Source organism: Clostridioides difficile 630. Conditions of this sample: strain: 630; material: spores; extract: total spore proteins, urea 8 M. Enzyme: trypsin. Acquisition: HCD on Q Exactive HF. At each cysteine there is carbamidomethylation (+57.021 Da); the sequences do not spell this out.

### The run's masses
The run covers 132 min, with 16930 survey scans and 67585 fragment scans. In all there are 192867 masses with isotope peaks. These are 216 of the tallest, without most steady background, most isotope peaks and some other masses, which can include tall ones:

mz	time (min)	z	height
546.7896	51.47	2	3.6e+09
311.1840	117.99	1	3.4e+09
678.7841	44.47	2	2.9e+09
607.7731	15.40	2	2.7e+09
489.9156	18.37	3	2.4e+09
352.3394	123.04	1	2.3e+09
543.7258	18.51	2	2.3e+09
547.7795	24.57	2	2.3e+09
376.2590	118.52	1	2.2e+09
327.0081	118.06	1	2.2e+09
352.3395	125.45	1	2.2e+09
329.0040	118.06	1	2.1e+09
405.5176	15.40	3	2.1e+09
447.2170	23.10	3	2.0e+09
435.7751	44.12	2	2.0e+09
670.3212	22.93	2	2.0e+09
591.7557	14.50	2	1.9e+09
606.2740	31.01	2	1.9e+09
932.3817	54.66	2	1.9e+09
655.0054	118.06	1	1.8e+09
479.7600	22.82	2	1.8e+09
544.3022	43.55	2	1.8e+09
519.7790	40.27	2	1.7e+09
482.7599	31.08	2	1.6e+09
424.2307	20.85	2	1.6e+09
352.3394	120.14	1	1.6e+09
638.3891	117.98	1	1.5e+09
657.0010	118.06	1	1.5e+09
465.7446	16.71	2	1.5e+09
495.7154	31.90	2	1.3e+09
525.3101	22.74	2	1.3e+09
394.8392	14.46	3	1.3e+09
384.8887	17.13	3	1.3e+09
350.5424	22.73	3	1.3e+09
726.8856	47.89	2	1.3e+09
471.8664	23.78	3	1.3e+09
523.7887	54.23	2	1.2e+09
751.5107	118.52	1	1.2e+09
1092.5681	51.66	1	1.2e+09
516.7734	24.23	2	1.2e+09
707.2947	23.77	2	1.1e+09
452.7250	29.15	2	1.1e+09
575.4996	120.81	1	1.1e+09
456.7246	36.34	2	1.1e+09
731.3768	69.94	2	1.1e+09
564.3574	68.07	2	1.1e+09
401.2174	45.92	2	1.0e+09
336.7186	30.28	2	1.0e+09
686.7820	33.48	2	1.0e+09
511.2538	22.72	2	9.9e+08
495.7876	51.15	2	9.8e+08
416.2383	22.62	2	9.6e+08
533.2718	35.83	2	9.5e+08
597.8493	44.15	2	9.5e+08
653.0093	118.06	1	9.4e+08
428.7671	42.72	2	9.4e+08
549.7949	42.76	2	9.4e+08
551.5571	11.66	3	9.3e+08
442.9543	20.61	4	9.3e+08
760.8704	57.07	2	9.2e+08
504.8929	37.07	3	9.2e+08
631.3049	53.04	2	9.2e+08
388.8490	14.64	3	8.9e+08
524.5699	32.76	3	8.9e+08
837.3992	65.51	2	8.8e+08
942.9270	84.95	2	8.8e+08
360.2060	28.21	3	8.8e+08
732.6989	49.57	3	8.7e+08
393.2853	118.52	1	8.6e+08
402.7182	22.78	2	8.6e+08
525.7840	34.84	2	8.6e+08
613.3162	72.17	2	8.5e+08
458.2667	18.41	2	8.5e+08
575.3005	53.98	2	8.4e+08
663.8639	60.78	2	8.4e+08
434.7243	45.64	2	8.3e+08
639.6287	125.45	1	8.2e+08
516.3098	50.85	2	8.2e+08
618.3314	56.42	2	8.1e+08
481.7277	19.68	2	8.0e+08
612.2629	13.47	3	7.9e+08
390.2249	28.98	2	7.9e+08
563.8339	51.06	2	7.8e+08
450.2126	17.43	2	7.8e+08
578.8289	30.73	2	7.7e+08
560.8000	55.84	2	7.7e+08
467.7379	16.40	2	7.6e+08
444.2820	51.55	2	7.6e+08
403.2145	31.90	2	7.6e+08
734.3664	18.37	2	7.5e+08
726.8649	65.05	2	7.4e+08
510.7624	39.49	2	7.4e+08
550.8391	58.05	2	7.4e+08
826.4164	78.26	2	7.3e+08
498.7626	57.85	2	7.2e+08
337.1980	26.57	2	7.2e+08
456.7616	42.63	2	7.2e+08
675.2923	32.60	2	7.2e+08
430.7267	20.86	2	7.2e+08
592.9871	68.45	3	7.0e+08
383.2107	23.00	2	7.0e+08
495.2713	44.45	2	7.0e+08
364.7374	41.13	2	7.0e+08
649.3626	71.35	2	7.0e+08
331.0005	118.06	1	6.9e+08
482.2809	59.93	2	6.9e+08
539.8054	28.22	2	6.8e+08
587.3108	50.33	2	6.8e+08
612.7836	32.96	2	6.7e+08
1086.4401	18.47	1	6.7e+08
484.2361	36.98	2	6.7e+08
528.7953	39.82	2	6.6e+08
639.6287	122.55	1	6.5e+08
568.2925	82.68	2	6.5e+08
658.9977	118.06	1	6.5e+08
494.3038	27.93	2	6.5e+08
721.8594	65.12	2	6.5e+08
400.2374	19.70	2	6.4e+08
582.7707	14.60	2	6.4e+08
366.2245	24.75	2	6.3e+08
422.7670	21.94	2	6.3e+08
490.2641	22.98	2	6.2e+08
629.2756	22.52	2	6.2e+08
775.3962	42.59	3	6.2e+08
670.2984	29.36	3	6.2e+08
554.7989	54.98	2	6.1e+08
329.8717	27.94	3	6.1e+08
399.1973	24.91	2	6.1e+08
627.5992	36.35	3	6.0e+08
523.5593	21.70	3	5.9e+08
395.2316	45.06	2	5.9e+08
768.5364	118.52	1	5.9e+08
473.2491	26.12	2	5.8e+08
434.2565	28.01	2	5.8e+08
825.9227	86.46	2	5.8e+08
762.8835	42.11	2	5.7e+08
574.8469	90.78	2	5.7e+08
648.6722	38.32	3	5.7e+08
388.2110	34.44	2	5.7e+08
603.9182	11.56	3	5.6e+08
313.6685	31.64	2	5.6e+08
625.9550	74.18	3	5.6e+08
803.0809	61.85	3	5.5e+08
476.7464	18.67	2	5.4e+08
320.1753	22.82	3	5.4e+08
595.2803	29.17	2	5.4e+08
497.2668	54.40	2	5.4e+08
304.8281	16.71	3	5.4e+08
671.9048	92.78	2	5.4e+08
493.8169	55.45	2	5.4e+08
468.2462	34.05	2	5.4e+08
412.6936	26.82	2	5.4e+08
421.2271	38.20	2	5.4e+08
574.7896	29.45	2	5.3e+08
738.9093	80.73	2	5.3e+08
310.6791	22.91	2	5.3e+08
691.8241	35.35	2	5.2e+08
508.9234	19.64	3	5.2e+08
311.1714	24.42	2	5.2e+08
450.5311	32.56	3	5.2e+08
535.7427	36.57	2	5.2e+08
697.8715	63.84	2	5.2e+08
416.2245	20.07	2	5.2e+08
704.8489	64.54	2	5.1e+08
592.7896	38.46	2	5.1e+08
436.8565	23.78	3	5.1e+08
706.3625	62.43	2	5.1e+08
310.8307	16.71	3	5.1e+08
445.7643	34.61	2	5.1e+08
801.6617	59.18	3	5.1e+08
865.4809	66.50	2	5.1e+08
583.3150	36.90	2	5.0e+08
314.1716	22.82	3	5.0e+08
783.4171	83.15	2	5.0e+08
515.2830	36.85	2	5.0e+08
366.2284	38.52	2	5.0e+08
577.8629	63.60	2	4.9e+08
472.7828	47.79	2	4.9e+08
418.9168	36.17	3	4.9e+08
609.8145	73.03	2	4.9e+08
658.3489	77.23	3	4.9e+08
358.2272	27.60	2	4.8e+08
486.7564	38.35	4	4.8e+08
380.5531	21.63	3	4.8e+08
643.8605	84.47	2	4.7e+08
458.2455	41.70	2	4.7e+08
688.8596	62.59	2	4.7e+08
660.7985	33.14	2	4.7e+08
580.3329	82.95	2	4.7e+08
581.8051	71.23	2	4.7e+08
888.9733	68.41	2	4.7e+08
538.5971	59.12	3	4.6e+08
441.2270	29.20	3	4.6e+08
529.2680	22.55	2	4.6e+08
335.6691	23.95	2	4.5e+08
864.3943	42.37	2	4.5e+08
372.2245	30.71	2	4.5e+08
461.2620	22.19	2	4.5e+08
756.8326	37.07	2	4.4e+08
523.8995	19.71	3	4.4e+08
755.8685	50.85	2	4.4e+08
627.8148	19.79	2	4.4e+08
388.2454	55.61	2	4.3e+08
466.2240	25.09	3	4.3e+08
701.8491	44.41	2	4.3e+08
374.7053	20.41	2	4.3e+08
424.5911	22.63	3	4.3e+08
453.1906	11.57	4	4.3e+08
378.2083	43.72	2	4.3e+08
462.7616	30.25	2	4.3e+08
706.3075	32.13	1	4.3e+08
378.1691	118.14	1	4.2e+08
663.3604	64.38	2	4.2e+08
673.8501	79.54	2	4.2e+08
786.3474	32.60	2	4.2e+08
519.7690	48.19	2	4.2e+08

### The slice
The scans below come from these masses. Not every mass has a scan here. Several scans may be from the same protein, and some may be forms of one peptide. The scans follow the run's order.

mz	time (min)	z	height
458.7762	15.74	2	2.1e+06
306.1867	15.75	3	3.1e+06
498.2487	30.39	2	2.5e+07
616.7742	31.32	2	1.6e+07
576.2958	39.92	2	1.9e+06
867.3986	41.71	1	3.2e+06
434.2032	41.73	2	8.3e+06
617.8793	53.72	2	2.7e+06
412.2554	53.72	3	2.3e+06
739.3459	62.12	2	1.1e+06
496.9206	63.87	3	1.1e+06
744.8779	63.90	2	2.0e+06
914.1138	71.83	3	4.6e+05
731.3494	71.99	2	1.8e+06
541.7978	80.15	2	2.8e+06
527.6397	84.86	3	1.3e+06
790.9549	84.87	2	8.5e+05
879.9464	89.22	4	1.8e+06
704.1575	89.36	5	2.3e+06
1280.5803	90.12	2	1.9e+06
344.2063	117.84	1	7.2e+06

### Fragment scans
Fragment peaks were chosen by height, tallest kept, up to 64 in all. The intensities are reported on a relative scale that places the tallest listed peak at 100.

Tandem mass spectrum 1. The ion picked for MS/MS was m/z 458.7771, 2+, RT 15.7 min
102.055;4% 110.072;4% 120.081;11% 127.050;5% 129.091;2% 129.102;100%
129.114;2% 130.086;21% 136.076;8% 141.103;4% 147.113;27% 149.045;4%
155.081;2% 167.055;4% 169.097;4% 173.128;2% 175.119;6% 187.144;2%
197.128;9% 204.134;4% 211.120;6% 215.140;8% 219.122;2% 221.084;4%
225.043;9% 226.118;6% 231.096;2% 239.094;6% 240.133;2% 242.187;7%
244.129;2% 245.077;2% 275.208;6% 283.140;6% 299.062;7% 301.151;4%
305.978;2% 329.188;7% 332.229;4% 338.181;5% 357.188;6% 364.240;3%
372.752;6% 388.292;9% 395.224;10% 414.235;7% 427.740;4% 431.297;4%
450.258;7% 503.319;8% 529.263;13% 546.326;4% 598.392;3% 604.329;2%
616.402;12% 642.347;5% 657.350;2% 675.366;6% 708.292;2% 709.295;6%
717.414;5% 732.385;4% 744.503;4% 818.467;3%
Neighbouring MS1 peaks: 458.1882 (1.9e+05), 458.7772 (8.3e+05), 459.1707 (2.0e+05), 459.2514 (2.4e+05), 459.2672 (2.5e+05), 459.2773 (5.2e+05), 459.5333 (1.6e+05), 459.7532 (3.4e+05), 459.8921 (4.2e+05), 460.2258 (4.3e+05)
Identified fragments: 147.11: y1 +K | 275.21: y2 +K | 388.29: y3 +L | 503.32: y4 +D | 616.40: y5 +I | 744.50: y6 +K | 372.75: y6++ | 301.15: b3 +GDK | 414.24: b4 +I | 529.26: b5 +D | 642.35: b6 +L | 129.10: y1-H2O | 130.09: y1-NH3 | 598.39: y5-H2O | 364.24: y6-NH3++ | 283.14: b3-H2O
Candidate: GDKIDLKK
Confidence: 0.99
Probably mixed in: ELEDVKGK (2+), giving 204.13: y2 | 332.23: y3 | 431.30: y4 | 546.33: y5 | 675.37: y6

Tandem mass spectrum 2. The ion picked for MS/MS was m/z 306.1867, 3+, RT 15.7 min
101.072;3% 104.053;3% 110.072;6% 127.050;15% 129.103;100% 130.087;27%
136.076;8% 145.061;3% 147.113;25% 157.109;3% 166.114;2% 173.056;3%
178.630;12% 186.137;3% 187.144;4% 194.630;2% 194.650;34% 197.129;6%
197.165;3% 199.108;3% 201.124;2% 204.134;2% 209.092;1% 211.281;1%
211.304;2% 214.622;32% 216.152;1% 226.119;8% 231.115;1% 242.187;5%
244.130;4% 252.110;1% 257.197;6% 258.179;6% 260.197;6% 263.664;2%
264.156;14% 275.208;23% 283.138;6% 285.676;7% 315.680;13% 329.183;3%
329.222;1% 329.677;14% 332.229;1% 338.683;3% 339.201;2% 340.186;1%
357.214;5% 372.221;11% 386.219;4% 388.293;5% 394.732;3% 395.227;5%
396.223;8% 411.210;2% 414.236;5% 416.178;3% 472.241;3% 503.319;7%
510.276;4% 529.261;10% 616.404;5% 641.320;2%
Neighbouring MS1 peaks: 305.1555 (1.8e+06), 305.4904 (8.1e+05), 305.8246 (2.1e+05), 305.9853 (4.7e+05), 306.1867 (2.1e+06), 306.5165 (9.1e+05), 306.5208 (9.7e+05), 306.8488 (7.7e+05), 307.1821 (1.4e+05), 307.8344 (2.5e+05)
The same neutral mass as scan 1, in a different charge state and at about the same time. Recurring here: that scan's b4, b5, y1, y2, y3, y4 and y5.
Identified fragments: 147.11: y1 +K | 275.21: y2 +K | 388.29: y3 +L | 194.65: y3++ | 503.32: y4 +D | 616.40: y5 +I | 173.06: b2 +GD | 414.24: b4 +KI | 529.26: b5 +D | 129.10: y1-H2O | 130.09: y1-NH3 | 257.20: y2-H2O | 258.18: y2-NH3 | 186.14: y3-NH3++ | 283.14: b3-H2O | 396.22: b4-H2O | 199.11: b4-NH3++ | 145.06: a2 | 357.21: internal DKI | 472.24: internal DKID
Candidate: GDKIDLKK
Confidence: 0.99

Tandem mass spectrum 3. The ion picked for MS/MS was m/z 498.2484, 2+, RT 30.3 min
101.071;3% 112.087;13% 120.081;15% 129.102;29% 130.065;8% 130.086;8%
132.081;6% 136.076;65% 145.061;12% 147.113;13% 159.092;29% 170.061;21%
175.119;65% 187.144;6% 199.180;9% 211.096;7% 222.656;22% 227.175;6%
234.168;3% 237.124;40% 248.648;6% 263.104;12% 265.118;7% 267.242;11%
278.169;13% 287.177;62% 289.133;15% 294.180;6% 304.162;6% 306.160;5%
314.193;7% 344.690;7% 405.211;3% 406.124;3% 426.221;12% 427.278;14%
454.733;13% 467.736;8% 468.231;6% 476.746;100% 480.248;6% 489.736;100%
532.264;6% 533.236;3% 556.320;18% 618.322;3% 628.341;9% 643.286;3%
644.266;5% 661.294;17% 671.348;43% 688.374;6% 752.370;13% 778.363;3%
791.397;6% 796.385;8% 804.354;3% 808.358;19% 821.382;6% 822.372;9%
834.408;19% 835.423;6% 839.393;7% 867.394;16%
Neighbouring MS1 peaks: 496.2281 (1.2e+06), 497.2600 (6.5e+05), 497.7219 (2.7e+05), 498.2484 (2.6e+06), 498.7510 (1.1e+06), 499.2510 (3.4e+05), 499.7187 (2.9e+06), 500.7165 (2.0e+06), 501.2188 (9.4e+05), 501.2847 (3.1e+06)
Identified fragments: 147.11: y1 +K | 294.18: y2 +F | 752.37: y6 | 867.39: y7 +D | 129.10: y1-H2O | 130.09: y1-NH3 | 405.21: y3-NH3 | 489.74: p-NH3++ | 101.07: immonium Q | 120.08: immonium F | 159.09: immonium W
Candidate: KDGSWQFK
Confidence: 0.60

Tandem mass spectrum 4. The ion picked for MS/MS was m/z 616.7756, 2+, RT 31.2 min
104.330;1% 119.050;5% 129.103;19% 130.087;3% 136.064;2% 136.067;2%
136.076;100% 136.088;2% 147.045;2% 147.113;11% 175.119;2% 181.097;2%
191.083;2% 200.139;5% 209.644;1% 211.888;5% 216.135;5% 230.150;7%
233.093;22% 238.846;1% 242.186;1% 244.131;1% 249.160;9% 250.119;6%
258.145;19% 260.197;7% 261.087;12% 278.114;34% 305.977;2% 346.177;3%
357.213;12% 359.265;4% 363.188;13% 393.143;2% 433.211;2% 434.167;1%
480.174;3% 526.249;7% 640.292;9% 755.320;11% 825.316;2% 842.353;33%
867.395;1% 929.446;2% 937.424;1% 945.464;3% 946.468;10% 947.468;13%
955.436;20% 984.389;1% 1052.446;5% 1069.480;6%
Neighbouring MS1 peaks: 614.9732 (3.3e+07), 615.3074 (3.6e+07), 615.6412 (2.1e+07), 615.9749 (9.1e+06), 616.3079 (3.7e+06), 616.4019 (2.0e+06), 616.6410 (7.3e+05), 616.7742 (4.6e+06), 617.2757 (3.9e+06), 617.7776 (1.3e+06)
Identified fragments: 147.11: y1 +K | 363.19: y3 +SE | 526.25: y4 +Y | 640.29: y5 +N | 755.32: y6 +D | 842.35: y7 +S | 955.44: y8 +L | 1069.48: y9 +N | 278.11: b2 +YN | 129.10: y1-H2O | 130.09: y1-NH3 | 258.15: y2-H2O | 937.42: y8-H2O | 1052.45: y9-NH3 | 261.09: b2-NH3 | 250.12: a2 | 393.14: internal DNY | 480.17: internal SDNY | 136.08: immonium Y
Candidate: YNLSDNYSEK
Confidence: 0.99

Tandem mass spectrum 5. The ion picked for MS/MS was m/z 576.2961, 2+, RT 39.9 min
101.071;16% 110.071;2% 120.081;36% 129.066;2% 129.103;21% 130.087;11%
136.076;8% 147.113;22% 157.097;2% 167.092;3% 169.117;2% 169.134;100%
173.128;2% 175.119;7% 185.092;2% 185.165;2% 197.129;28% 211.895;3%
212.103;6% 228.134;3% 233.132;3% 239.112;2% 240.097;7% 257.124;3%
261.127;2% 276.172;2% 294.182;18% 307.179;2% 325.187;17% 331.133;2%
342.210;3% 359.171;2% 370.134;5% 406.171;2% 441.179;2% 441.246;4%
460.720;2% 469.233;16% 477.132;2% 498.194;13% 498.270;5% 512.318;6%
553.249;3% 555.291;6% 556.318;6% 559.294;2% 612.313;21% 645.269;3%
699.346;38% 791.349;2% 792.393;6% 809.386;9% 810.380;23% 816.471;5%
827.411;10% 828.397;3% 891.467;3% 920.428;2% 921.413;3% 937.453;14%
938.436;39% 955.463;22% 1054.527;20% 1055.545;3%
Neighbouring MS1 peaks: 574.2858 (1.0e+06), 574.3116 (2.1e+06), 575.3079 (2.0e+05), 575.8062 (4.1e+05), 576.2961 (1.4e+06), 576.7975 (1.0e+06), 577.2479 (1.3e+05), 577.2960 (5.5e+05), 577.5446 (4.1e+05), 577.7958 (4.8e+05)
Identified fragments: 147.11: y1 +K | 294.18: y2 +F | 441.25: y3 +F | 498.27: y4 +G | 555.29: y5 +G | 612.31: y6 +G | 699.35: y7 +S | 827.41: y8 +Q | 955.46: y9 +Q | 1054.53: y10 +V | 197.13: b2 +PV | 325.19: b3 +Q | 129.10: y1-H2O | 130.09: y1-NH3 | 276.17: y2-H2O | 809.39: y8-H2O | 810.38: y8-NH3 | 937.45: y9-H2O | 938.44: y9-NH3 | 469.23: y9-H2O++ | 307.18: b3-H2O | 169.13: a2 | 228.13: internal VQ | 257.12: internal QQ | 101.07: immonium Q | 120.08: immonium F
Candidate: PVQQSGGGFFK
Confidence: 0.99

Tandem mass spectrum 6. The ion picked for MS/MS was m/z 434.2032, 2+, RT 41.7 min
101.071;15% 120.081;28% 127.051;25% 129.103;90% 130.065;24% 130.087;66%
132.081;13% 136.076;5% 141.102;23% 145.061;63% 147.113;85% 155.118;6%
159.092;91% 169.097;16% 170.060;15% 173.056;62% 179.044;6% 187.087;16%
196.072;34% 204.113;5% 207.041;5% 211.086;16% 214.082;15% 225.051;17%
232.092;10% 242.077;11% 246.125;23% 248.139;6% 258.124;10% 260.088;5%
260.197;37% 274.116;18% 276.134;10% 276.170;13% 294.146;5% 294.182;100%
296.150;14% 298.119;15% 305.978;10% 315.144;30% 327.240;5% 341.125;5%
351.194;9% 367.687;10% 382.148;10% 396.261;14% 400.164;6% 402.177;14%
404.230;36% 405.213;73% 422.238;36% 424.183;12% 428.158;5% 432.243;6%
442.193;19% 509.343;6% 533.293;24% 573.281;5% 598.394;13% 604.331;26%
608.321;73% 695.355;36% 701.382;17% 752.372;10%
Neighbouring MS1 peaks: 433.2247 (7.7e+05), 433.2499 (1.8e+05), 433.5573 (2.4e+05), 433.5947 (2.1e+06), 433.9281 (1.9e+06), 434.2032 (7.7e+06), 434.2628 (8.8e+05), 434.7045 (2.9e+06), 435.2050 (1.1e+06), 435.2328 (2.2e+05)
Identified fragments: 147.11: y1 +K | 294.18: y2 +F | 422.24: y3 +Q | 608.32: y4 +W | 695.36: y5 +S | 752.37: y6 +G | 173.06: b2 +DG | 260.09: b3 +S | 129.10: y1-H2O | 130.09: y1-NH3 | 276.17: y2-H2O | 404.23: y3-H2O | 405.21: y3-NH3 | 296.15: y4-NH3++ | 367.69: y6-H2O++ | 242.08: b3-H2O | 428.16: b4-H2O | 145.06: a2 | 232.09: a3 | 248.14: internal QF-CO | 276.13: internal QF | 315.14: internal WQ | 402.18: internal SWQ | 101.07: immonium Q | 120.08: immonium F | 159.09: immonium W
Candidate: DGSWQFK
Confidence: 0.99
Probably mixed in: KVVISAPATGDLK (3+), giving 260.20: y2 | 327.24: b3 | 432.24: y4 | 533.29: y5 | 598.39: b6 | 604.33: y6 | 701.38: y7

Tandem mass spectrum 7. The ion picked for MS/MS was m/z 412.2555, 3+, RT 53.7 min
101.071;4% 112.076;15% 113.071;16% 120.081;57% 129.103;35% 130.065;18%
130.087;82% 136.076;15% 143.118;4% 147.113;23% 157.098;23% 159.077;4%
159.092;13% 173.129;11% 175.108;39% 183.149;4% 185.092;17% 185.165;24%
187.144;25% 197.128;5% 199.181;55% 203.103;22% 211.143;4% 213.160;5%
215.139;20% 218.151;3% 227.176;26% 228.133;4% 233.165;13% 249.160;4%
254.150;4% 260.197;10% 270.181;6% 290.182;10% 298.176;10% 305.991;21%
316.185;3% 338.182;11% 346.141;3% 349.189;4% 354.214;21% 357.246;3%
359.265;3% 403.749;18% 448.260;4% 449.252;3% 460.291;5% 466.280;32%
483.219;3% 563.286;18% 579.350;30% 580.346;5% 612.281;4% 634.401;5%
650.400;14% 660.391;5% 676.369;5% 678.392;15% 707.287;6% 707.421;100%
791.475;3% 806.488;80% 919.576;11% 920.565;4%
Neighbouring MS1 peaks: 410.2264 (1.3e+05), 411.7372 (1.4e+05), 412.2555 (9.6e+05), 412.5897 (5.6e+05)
Identified fragments: 147.11: y1 +K | 466.28: y3 +YR | 290.18: y4++ +I | 650.40: y5 +A | 707.42: y6 +G | 354.21: y6++ | 806.49: y7 +V | 403.75: y7++ | 919.58: y8 +I | 460.29: y8++ | 203.10: b2 +TT | 316.19: b3 +L | 129.10: y1-H2O | 130.09: y1-NH3 | 449.25: y3-NH3 | 185.09: b2-H2O | 298.18: b3-H2O | 175.11: a2 | 157.10: internal VG | 185.17: internal IV-CO | 187.14: internal TL-CO | 197.13: internal TL-H2O | 199.18: internal LI-CO | 213.16: internal IV | 215.14: internal TL | 227.18: internal LI | 228.13: internal VGA | 270.18: internal IVG | 136.08: immonium Y
Candidate: TTLIVGAIYRK
Confidence: 0.99

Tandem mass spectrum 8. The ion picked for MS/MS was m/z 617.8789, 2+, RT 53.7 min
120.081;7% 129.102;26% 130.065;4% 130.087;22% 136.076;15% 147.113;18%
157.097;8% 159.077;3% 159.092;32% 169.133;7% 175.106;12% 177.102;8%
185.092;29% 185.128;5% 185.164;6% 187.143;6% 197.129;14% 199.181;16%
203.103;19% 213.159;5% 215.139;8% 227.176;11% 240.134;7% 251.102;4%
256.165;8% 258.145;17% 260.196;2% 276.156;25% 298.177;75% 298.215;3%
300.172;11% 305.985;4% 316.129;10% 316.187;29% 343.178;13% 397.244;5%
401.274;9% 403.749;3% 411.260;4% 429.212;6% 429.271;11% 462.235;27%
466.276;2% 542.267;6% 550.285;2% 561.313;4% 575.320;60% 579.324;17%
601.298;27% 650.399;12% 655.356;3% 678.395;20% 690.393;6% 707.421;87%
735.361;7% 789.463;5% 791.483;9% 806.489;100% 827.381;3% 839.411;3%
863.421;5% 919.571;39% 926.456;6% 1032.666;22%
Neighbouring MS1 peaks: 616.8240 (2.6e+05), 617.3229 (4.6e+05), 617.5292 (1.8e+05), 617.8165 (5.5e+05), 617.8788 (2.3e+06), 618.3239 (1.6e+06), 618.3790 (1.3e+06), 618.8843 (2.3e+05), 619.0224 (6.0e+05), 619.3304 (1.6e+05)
The same neutral mass as scan 7, at another charge and at about the same time. Shared peaks include that scan's b3, y1, y3, y5, y6, y7, y7++ and y8.
Identified fragments: 147.11: y1 +K | 466.28: y3 +YR | 650.40: y5 +AI | 707.42: y6 +G | 806.49: y7 +V | 403.75: y7++ | 919.57: y8 +I | 1032.67: y9 +L | 203.10: b2 +TT | 316.19: b3 +L | 429.27: b4 +I | 129.10: y1-H2O | 130.09: y1-NH3 | 690.39: y6-NH3 | 789.46: y7-NH3 | 185.09: b2-H2O | 298.18: b3-H2O | 411.26: b4-H2O | 175.11: a2 | 401.27: a4 | 157.10: internal VG | 185.13: internal AI | 185.16: internal IV-CO | 187.14: internal TL-CO | 197.13: internal TL-H2O | 199.18: internal LI-CO | 213.16: internal IV | 215.14: internal TL | 227.18: internal LI | 136.08: immonium Y
Candidate: TTLIVGAIYRK
Confidence: 0.99

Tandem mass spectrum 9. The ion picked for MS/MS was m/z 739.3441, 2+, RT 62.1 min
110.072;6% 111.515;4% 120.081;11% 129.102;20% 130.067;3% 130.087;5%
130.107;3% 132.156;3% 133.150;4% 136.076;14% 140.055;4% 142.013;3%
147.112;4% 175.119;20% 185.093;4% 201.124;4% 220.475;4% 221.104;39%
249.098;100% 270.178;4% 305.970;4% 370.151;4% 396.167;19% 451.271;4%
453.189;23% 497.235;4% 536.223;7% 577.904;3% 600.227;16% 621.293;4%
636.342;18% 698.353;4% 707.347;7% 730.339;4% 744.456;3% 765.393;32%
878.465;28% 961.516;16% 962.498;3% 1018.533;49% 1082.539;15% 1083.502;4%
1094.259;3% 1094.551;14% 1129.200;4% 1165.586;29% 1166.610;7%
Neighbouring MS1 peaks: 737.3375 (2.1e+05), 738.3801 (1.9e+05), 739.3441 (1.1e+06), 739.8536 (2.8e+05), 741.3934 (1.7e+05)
Identified fragments: 175.12: y1 +R | 451.27: y3 +YI | 636.34: y5 +NA | 765.39: y6 +E | 878.47: y7 +I | 1082.54: y9 +GM[+15.9949] | 249.10: b2 +[-17.0265]-QH | 396.17: b3 +F | 453.19: b4 +G | 600.23: b5 +M[+15.9949] | 961.52: y8-CH4SO | 1018.53: y9-CH4SO | 536.22: b5-CH4SO | 221.10: a2 | 707.35: p-CH4SO++ | 730.34: p-H2O++ | 110.07: immonium H | 120.08: immonium F | 136.08: immonium Y
Candidate: [-17.0265]-QHFGM[+15.9949]IENAYIR
Confidence: 0.90

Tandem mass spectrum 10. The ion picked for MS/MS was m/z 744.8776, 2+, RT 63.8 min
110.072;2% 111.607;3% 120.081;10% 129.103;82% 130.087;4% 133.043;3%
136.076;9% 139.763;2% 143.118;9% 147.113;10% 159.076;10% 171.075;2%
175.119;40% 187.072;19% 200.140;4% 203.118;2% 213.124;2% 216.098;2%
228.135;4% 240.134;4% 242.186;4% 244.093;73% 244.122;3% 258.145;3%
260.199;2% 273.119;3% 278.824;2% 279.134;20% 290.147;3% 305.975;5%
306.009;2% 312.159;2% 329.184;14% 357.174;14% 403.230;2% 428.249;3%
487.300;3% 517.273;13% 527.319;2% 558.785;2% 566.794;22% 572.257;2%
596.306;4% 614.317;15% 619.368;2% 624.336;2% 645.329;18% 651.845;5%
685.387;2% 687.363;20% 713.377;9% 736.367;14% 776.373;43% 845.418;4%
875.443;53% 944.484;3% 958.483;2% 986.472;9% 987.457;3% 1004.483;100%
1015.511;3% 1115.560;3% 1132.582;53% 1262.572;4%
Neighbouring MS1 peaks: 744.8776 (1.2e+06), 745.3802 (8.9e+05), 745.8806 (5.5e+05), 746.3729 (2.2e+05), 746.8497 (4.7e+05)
Identified fragments: 175.12: y1 +R | 290.15: y2 +D | 403.23: y3 +L | 517.27: y4 +N | 645.33: y5 +Q | 776.37: y6 +M | 875.44: y7 +V | 1004.48: y8 +E | 1132.58: y9 +K | 566.79: y9++ | 651.85: y11++ +GL | 687.36: y12++ +A | 187.07: b2 +DA | 244.09: b3 +G | 357.17: b4 +L | 614.32: b6 +KE | 713.38: b7 +V | 273.12: y2-NH3 | 986.47: y8-H2O | 987.46: y8-NH3 | 1115.56: y9-NH3 | 596.31: b6-H2O | 159.08: a2 | 216.10: a3 | 329.18: a4 | 685.39: a7 | 736.37: p-NH3++ | 200.14: internal NL-CO | 228.14: internal NL | 240.13: internal KE-H2O | 242.19: internal LK | 258.15: internal KE | 428.25: internal GLKE
Candidate: DAGLKEVMQNLDR
Confidence: 0.99

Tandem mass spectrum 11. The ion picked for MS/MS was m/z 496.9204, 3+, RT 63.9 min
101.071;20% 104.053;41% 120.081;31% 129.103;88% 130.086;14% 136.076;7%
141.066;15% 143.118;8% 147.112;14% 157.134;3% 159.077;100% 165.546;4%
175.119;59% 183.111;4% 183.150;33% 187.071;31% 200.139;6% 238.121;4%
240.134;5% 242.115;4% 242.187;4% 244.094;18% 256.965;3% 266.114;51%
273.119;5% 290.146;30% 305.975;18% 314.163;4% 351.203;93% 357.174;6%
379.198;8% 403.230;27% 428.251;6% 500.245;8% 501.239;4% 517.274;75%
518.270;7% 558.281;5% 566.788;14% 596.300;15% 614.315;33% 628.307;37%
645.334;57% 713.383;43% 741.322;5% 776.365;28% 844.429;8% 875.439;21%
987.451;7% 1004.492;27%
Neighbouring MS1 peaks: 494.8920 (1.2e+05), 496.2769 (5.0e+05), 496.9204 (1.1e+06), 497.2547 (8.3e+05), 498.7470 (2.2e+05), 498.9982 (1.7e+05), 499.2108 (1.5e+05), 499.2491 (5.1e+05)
Same neutral mass as scan 10, in a different charge state and at about the same time. Shared peaks include scan 10's y2, y3, y4, y5, y6, y7, y8 and y9++.
Identified fragments: 175.12: y1 +R | 290.15: y2 +D | 403.23: y3 +L | 517.27: y4 +N | 645.33: y5 +Q | 776.37: y6 +M | 875.44: y7 +V | 1004.49: y8 +E | 566.79: y9++ +K | 187.07: b2 +DA | 244.09: b3 +G | 357.17: b4 +L | 614.32: b6 +KE | 713.38: b7 +V | 844.43: b8 +M | 273.12: y2-NH3 | 500.25: y4-NH3 | 628.31: y5-NH3 | 314.16: y5-H2O++ | 987.45: y8-NH3 | 558.28: y9-NH3++ | 596.30: b6-H2O | 159.08: a2 | 242.19: internal LK | 428.25: internal GLKE | 101.07: immonium Q | 104.05: immonium M
Candidate: DAGLKEVMQNLDR
Confidence: 0.99

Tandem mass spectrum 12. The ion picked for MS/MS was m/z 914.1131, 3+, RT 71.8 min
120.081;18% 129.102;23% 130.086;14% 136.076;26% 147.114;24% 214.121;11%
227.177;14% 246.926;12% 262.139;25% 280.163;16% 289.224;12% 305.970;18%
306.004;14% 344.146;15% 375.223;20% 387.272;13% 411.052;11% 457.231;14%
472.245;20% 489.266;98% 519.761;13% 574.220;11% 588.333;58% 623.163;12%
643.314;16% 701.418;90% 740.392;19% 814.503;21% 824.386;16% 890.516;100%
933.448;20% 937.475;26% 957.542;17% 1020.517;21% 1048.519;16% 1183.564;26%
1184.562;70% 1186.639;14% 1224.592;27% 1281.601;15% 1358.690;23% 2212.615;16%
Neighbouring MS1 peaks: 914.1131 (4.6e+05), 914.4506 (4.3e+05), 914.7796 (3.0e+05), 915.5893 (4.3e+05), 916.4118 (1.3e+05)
Identified fragments: 147.11: y1 +K | 262.14: y2 +D | 375.22: y3 +L | 489.27: y4 +N | 588.33: y5 +V | 701.42: y6 +L | 814.50: y7 +I | 1186.64: y10 +DEQ | 1358.69: y12 +GD | 824.39: b8 | 937.48: b9 +L | 519.76: b10++ +T | 1224.59: b12 +GE | 1281.60: b13 +G | 1183.56: b23++ | 129.10: y1-H2O | 130.09: y1-NH3 | 472.25: y4-NH3 | 1020.52: b10-H2O | 227.18: internal IL
Candidate: SVLHTGDNLTGEGTGDDEQILVNLDK
Confidence: 0.99

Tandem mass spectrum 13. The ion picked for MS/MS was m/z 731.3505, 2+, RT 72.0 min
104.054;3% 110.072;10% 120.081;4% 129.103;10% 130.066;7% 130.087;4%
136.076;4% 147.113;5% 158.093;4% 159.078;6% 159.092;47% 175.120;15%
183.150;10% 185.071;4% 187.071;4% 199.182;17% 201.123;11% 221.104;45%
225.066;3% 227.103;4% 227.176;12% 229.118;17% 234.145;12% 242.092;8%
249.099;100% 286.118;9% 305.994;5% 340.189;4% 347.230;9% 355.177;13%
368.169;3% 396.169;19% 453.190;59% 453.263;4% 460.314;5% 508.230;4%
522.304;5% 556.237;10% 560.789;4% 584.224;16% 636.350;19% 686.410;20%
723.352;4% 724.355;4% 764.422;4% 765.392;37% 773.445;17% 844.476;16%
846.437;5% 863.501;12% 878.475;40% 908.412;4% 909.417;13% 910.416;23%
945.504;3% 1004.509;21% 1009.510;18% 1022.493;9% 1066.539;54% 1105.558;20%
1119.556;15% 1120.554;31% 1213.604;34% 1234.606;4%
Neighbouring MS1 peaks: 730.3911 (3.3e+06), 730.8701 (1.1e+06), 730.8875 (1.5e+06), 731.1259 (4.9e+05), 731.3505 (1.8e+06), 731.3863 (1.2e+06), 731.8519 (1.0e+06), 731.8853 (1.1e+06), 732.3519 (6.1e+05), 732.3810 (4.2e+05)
Compared with scan 9, this peptide measures about 15.99 Da lighter. The peaks in common include scan 9's b2, b3, b4, y1, y5, y6 and y7. Shifted by that mass: that scan's y9 to 1066.54.
Identified fragments: 175.12: y1 +R | 522.30: y4 +AYI | 636.35: y5 +N | 765.39: y6 +E | 878.48: y7 +I | 1009.51: y8 +M | 1066.54: y9 +G | 1213.60: y10 +F | 249.10: b2 +[-17.0265]-QH | 396.17: b3 +F | 453.19: b4 +G | 584.22: b5 +M | 158.09: y1-NH3 | 221.10: a2 | 368.17: a3 | 556.24: a5 | 104.05: immonium M | 110.07: immonium H | 120.08: immonium F | 136.08: immonium Y
Candidate: [-17.0265]-QHFGMIENAYIR
Confidence: 0.99

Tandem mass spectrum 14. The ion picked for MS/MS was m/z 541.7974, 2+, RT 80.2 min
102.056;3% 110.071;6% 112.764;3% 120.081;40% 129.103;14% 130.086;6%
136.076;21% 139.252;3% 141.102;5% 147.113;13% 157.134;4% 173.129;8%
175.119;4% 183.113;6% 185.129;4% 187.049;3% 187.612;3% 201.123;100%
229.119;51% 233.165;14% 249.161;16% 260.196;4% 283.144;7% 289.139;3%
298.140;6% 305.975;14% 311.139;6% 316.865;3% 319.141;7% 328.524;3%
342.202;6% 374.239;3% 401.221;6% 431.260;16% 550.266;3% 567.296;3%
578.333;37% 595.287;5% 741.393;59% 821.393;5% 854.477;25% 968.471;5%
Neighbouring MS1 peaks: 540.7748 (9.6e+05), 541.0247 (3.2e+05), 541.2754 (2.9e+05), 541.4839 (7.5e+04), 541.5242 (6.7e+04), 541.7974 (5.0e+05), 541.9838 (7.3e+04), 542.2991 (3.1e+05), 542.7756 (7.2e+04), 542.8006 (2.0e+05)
Identified fragments: 147.11: y1 +K | 260.20: y2 +L | 374.24: y3 +N | 431.26: y4 +G | 578.33: y5 +F | 741.39: y6 +Y | 854.48: y7 +I | 229.12: b2 +DL | 342.20: b3 +I | 129.10: y1-H2O | 130.09: y1-NH3 | 201.12: a2 | 283.14: internal YF-CO | 311.14: internal YF | 319.14: internal FGN | 120.08: immonium F | 136.08: immonium Y
Candidate: DLIYFGNLK
Confidence: 0.99

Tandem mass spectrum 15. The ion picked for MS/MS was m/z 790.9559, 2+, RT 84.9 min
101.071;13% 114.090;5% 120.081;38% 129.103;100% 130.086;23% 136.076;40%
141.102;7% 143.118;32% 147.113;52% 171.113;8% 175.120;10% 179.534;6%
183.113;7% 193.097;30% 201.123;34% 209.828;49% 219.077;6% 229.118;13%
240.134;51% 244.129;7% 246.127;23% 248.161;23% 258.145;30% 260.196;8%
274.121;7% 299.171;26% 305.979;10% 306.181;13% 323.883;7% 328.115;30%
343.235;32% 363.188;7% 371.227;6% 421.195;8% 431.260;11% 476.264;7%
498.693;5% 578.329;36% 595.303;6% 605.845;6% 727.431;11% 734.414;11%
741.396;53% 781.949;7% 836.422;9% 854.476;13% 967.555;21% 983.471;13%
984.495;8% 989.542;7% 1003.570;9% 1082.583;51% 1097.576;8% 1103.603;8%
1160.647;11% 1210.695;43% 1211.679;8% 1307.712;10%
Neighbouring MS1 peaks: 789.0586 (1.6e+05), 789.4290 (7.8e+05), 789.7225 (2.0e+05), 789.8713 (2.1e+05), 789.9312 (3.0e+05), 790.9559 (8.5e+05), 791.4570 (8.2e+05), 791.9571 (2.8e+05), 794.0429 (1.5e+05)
Against scan 14, the neutral mass is about 498.32 Da heavier. Recurring here: scan 14's y1, y2, y4, y5, y6 and y7. Moved by the same mass: that scan's b2 to 727.43 (b7 here).
Identified fragments: 147.11: y1 +K | 260.20: y2 +L | 431.26: y4 +GN | 578.33: y5 +F | 741.40: y6 +Y | 854.48: y7 +I | 967.56: y8 +L | 1082.58: y9 +D | 1210.70: y10 +K | 605.85: y10++ | 734.41: y13++ +SGI | 201.12: b2 +LS | 258.15: b3 +G | 371.23: b4 +I | 727.43: b7 +KDL | 1003.57: b9 +IY | 129.10: y1-H2O | 130.09: y1-NH3 | 183.11: b2-H2O | 240.13: b3-H2O | 343.24: a4 | 781.95: p-H2O++ | 143.12: internal GI-CO | 171.11: internal GI | 229.12: internal DL | 244.13: internal KD | 120.08: immonium F | 136.08: immonium Y
Candidate: LSGIKDLIYFGNLK
Confidence: 0.99

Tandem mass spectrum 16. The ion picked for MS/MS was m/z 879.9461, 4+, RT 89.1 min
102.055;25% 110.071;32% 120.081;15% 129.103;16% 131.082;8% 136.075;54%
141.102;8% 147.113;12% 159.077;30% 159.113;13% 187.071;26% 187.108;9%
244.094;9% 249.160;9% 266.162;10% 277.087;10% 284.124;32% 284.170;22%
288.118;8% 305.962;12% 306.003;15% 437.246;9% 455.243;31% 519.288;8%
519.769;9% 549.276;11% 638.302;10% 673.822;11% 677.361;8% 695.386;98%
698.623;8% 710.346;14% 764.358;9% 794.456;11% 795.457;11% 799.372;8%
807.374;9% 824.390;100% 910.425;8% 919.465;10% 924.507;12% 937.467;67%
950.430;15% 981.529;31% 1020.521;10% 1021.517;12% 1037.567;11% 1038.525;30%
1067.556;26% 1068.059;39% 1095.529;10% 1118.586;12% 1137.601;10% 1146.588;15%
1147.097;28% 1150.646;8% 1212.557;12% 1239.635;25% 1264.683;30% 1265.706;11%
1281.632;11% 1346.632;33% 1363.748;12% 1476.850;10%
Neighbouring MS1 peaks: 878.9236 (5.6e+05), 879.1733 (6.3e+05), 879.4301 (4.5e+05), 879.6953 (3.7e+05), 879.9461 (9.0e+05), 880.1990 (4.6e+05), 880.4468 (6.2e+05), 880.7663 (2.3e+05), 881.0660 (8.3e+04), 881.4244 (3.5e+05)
Identified fragments: 147.11: y1 +K | 284.17: y2 +H | 695.39: y6 | 794.46: y7 +V | 1037.57: y9 +DK | 519.29: y9++ | 1150.65: y10 +L | 1264.68: y11 +N | 1363.75: y12 +V | 1476.85: y13 +L | 795.46: y14++ +I | 981.53: y17++ +DEQ | 1067.56: y19++ +GD | 1146.59: y21++ +GT | 1239.64: y23++ +GE | 187.11: b2 +SV | 437.25: b4 +LH | 710.35: b7 +TGD | 824.39: b8 +N | 937.47: b9 +L | 1038.53: b10 +T | 519.77: b10++ | 1095.53: b11 +G | 1281.63: b13 +EG | 129.10: y1-H2O | 266.16: y2-H2O | 677.36: y6-H2O | 1137.60: y21-H2O++ | 807.37: b8-NH3 | 919.47: b9-H2O | 1020.52: b10-H2O | 159.11: a2 | 131.08: internal TG-CO | 159.08: internal TG | 187.07: internal GE | 288.12: internal TGE | 549.28: internal PSNIH | 102.06: immonium E | 110.07: immonium H | 1021.52: b10-H2O M+1 | 1068.06: y19++ M+1 | 1147.10: y21++ M+1
Candidate: SVLHTGDNLTGEGTGDDEQILVNLDKVPSNIHK with an M+1 precursor
Confidence: 0.99

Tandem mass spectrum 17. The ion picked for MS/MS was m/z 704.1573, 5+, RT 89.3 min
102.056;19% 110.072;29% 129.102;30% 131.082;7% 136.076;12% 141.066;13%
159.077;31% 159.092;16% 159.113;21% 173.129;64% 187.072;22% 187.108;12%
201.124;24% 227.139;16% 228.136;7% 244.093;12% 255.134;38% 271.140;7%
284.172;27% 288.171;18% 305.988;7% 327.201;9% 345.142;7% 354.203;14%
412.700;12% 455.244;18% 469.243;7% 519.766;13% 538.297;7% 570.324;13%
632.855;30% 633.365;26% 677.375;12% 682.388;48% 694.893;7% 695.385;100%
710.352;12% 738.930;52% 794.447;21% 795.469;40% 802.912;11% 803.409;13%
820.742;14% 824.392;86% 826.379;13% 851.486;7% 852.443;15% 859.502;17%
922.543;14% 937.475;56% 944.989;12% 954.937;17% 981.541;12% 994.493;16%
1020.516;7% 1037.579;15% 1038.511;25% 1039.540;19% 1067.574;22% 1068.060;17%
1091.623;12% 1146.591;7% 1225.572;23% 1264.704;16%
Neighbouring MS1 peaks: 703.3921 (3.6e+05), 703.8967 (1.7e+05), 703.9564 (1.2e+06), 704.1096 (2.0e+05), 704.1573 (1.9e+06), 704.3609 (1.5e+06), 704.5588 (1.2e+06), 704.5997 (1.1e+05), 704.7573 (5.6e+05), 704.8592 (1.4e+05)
Identified fragments: 284.17: y2 +HK | 695.39: y6 | 794.45: y7 +V | 922.54: y8 +K | 1037.58: y9 +D | 1264.70: y11 +NL | 632.86: y11++ | 682.39: y12++ +V | 738.93: y13++ +L | 795.47: y14++ +I | 859.50: y15++ +Q | 981.54: y17++ +DE | 1067.57: y19++ +GD | 1146.59: y21++ +GT | 187.11: b2 +SV | 538.30: b5 +LHT | 710.35: b7 +GD | 824.39: b8 +N | 412.70: b8++ | 937.48: b9 +L | 469.24: b9++ | 1038.51: b10 +T | 519.77: b10++ | 129.10: y1-H2O | 677.38: y6-H2O | 1020.52: b10-H2O | 826.38: b17-H2O++ | 159.11: a2 | 131.08: internal TG-CO | 141.07: internal TG-H2O | 159.08: internal TG | 187.07: internal GE | 228.14: internal NL | 244.09: internal GEG | 327.20: internal LVN | 345.14: internal TGEG | 102.06: immonium E | 110.07: immonium H
Candidate: SVLHTGDNLTGEGTGDDEQILVNLDKVPSNIHK with an M+1 precursor
Confidence: 0.99

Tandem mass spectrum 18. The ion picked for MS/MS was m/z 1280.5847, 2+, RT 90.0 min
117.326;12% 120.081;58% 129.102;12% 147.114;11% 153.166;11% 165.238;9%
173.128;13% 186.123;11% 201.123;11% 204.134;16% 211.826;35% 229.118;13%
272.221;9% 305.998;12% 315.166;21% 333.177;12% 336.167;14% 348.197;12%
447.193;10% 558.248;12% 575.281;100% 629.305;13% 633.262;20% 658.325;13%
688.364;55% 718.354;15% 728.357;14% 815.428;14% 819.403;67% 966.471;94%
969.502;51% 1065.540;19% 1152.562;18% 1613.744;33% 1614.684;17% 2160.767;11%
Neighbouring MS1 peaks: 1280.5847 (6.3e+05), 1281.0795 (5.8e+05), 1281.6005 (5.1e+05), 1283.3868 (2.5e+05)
Identified fragments: 147.11: y1 +K | 204.13: y2 +G | 333.18: y3 +E | 575.28: y5 +NQ | 688.36: y6 +L | 819.40: y7 +M | 966.47: y8 +F | 1065.54: y9 +V | 1152.56: y10 +S | 201.12: b2 +SL | 348.20: b3 +F | 718.35: b8 | 129.10: y1-H2O | 186.12: y2-H2O | 315.17: y3-H2O | 558.25: y5-NH3 | 629.31: b7-H2O | 173.13: a2 | 229.12: internal DI | 120.08: immonium F
Candidate: SLFGGGQADIDCDASVFMLNQEGK with an M+1 precursor
Confidence: 0.99

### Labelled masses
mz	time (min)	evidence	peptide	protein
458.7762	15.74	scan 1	GDKIDLKK	terD2
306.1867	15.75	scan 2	GDKIDLKK	terD2
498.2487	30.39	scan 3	KDGSWQFK (uncertain)	terD2, if the peptide is right
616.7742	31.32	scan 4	YNLSDNYSEK	terD2
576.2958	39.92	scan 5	PVQQSGGGFFK	terD2
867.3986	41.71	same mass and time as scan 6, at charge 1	DGSWQFK	terD2
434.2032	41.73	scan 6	DGSWQFK	terD2
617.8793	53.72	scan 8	TTLIVGAIYRK	terD2
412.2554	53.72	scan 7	TTLIVGAIYRK	terD2
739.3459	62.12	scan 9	[-17.0265]-QHFGM[+15.9949]IENAYIR	terD2
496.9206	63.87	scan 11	DAGLKEVMQNLDR	terD2
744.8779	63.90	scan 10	DAGLKEVMQNLDR	terD2
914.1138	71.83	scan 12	SVLHTGDNLTGEGTGDDEQILVNLDK	terD2
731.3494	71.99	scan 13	[-17.0265]-QHFGMIENAYIR	terD2
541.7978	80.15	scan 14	DLIYFGNLK	terD2
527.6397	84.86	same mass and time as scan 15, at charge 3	LSGIKDLIYFGNLK	terD2
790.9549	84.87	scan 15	LSGIKDLIYFGNLK	terD2
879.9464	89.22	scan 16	SVLHTGDNLTGEGTGDDEQILVNLDKVPSNIHK with an M+1 precursor	terD2
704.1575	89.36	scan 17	SVLHTGDNLTGEGTGDDEQILVNLDKVPSNIHK with an M+1 precursor	terD2
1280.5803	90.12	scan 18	SLFGGGQADIDCDASVFMLNQEGK with an M+1 precursor	terD2
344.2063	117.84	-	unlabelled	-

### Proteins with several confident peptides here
- Scans 1, 2, 4, 5, 6, 7, 8, 9, 10, 11, 12, 13, 14, 15, 16, 17 and 18: 12 peptides of Tellurium resistance protein terD2 (terD2, Q186J0). These scans cover residues 8-15, 31-79, 84-116, 131-142, 155-182 and 190-202 of its 209 residues. Scan 3 may belong here too.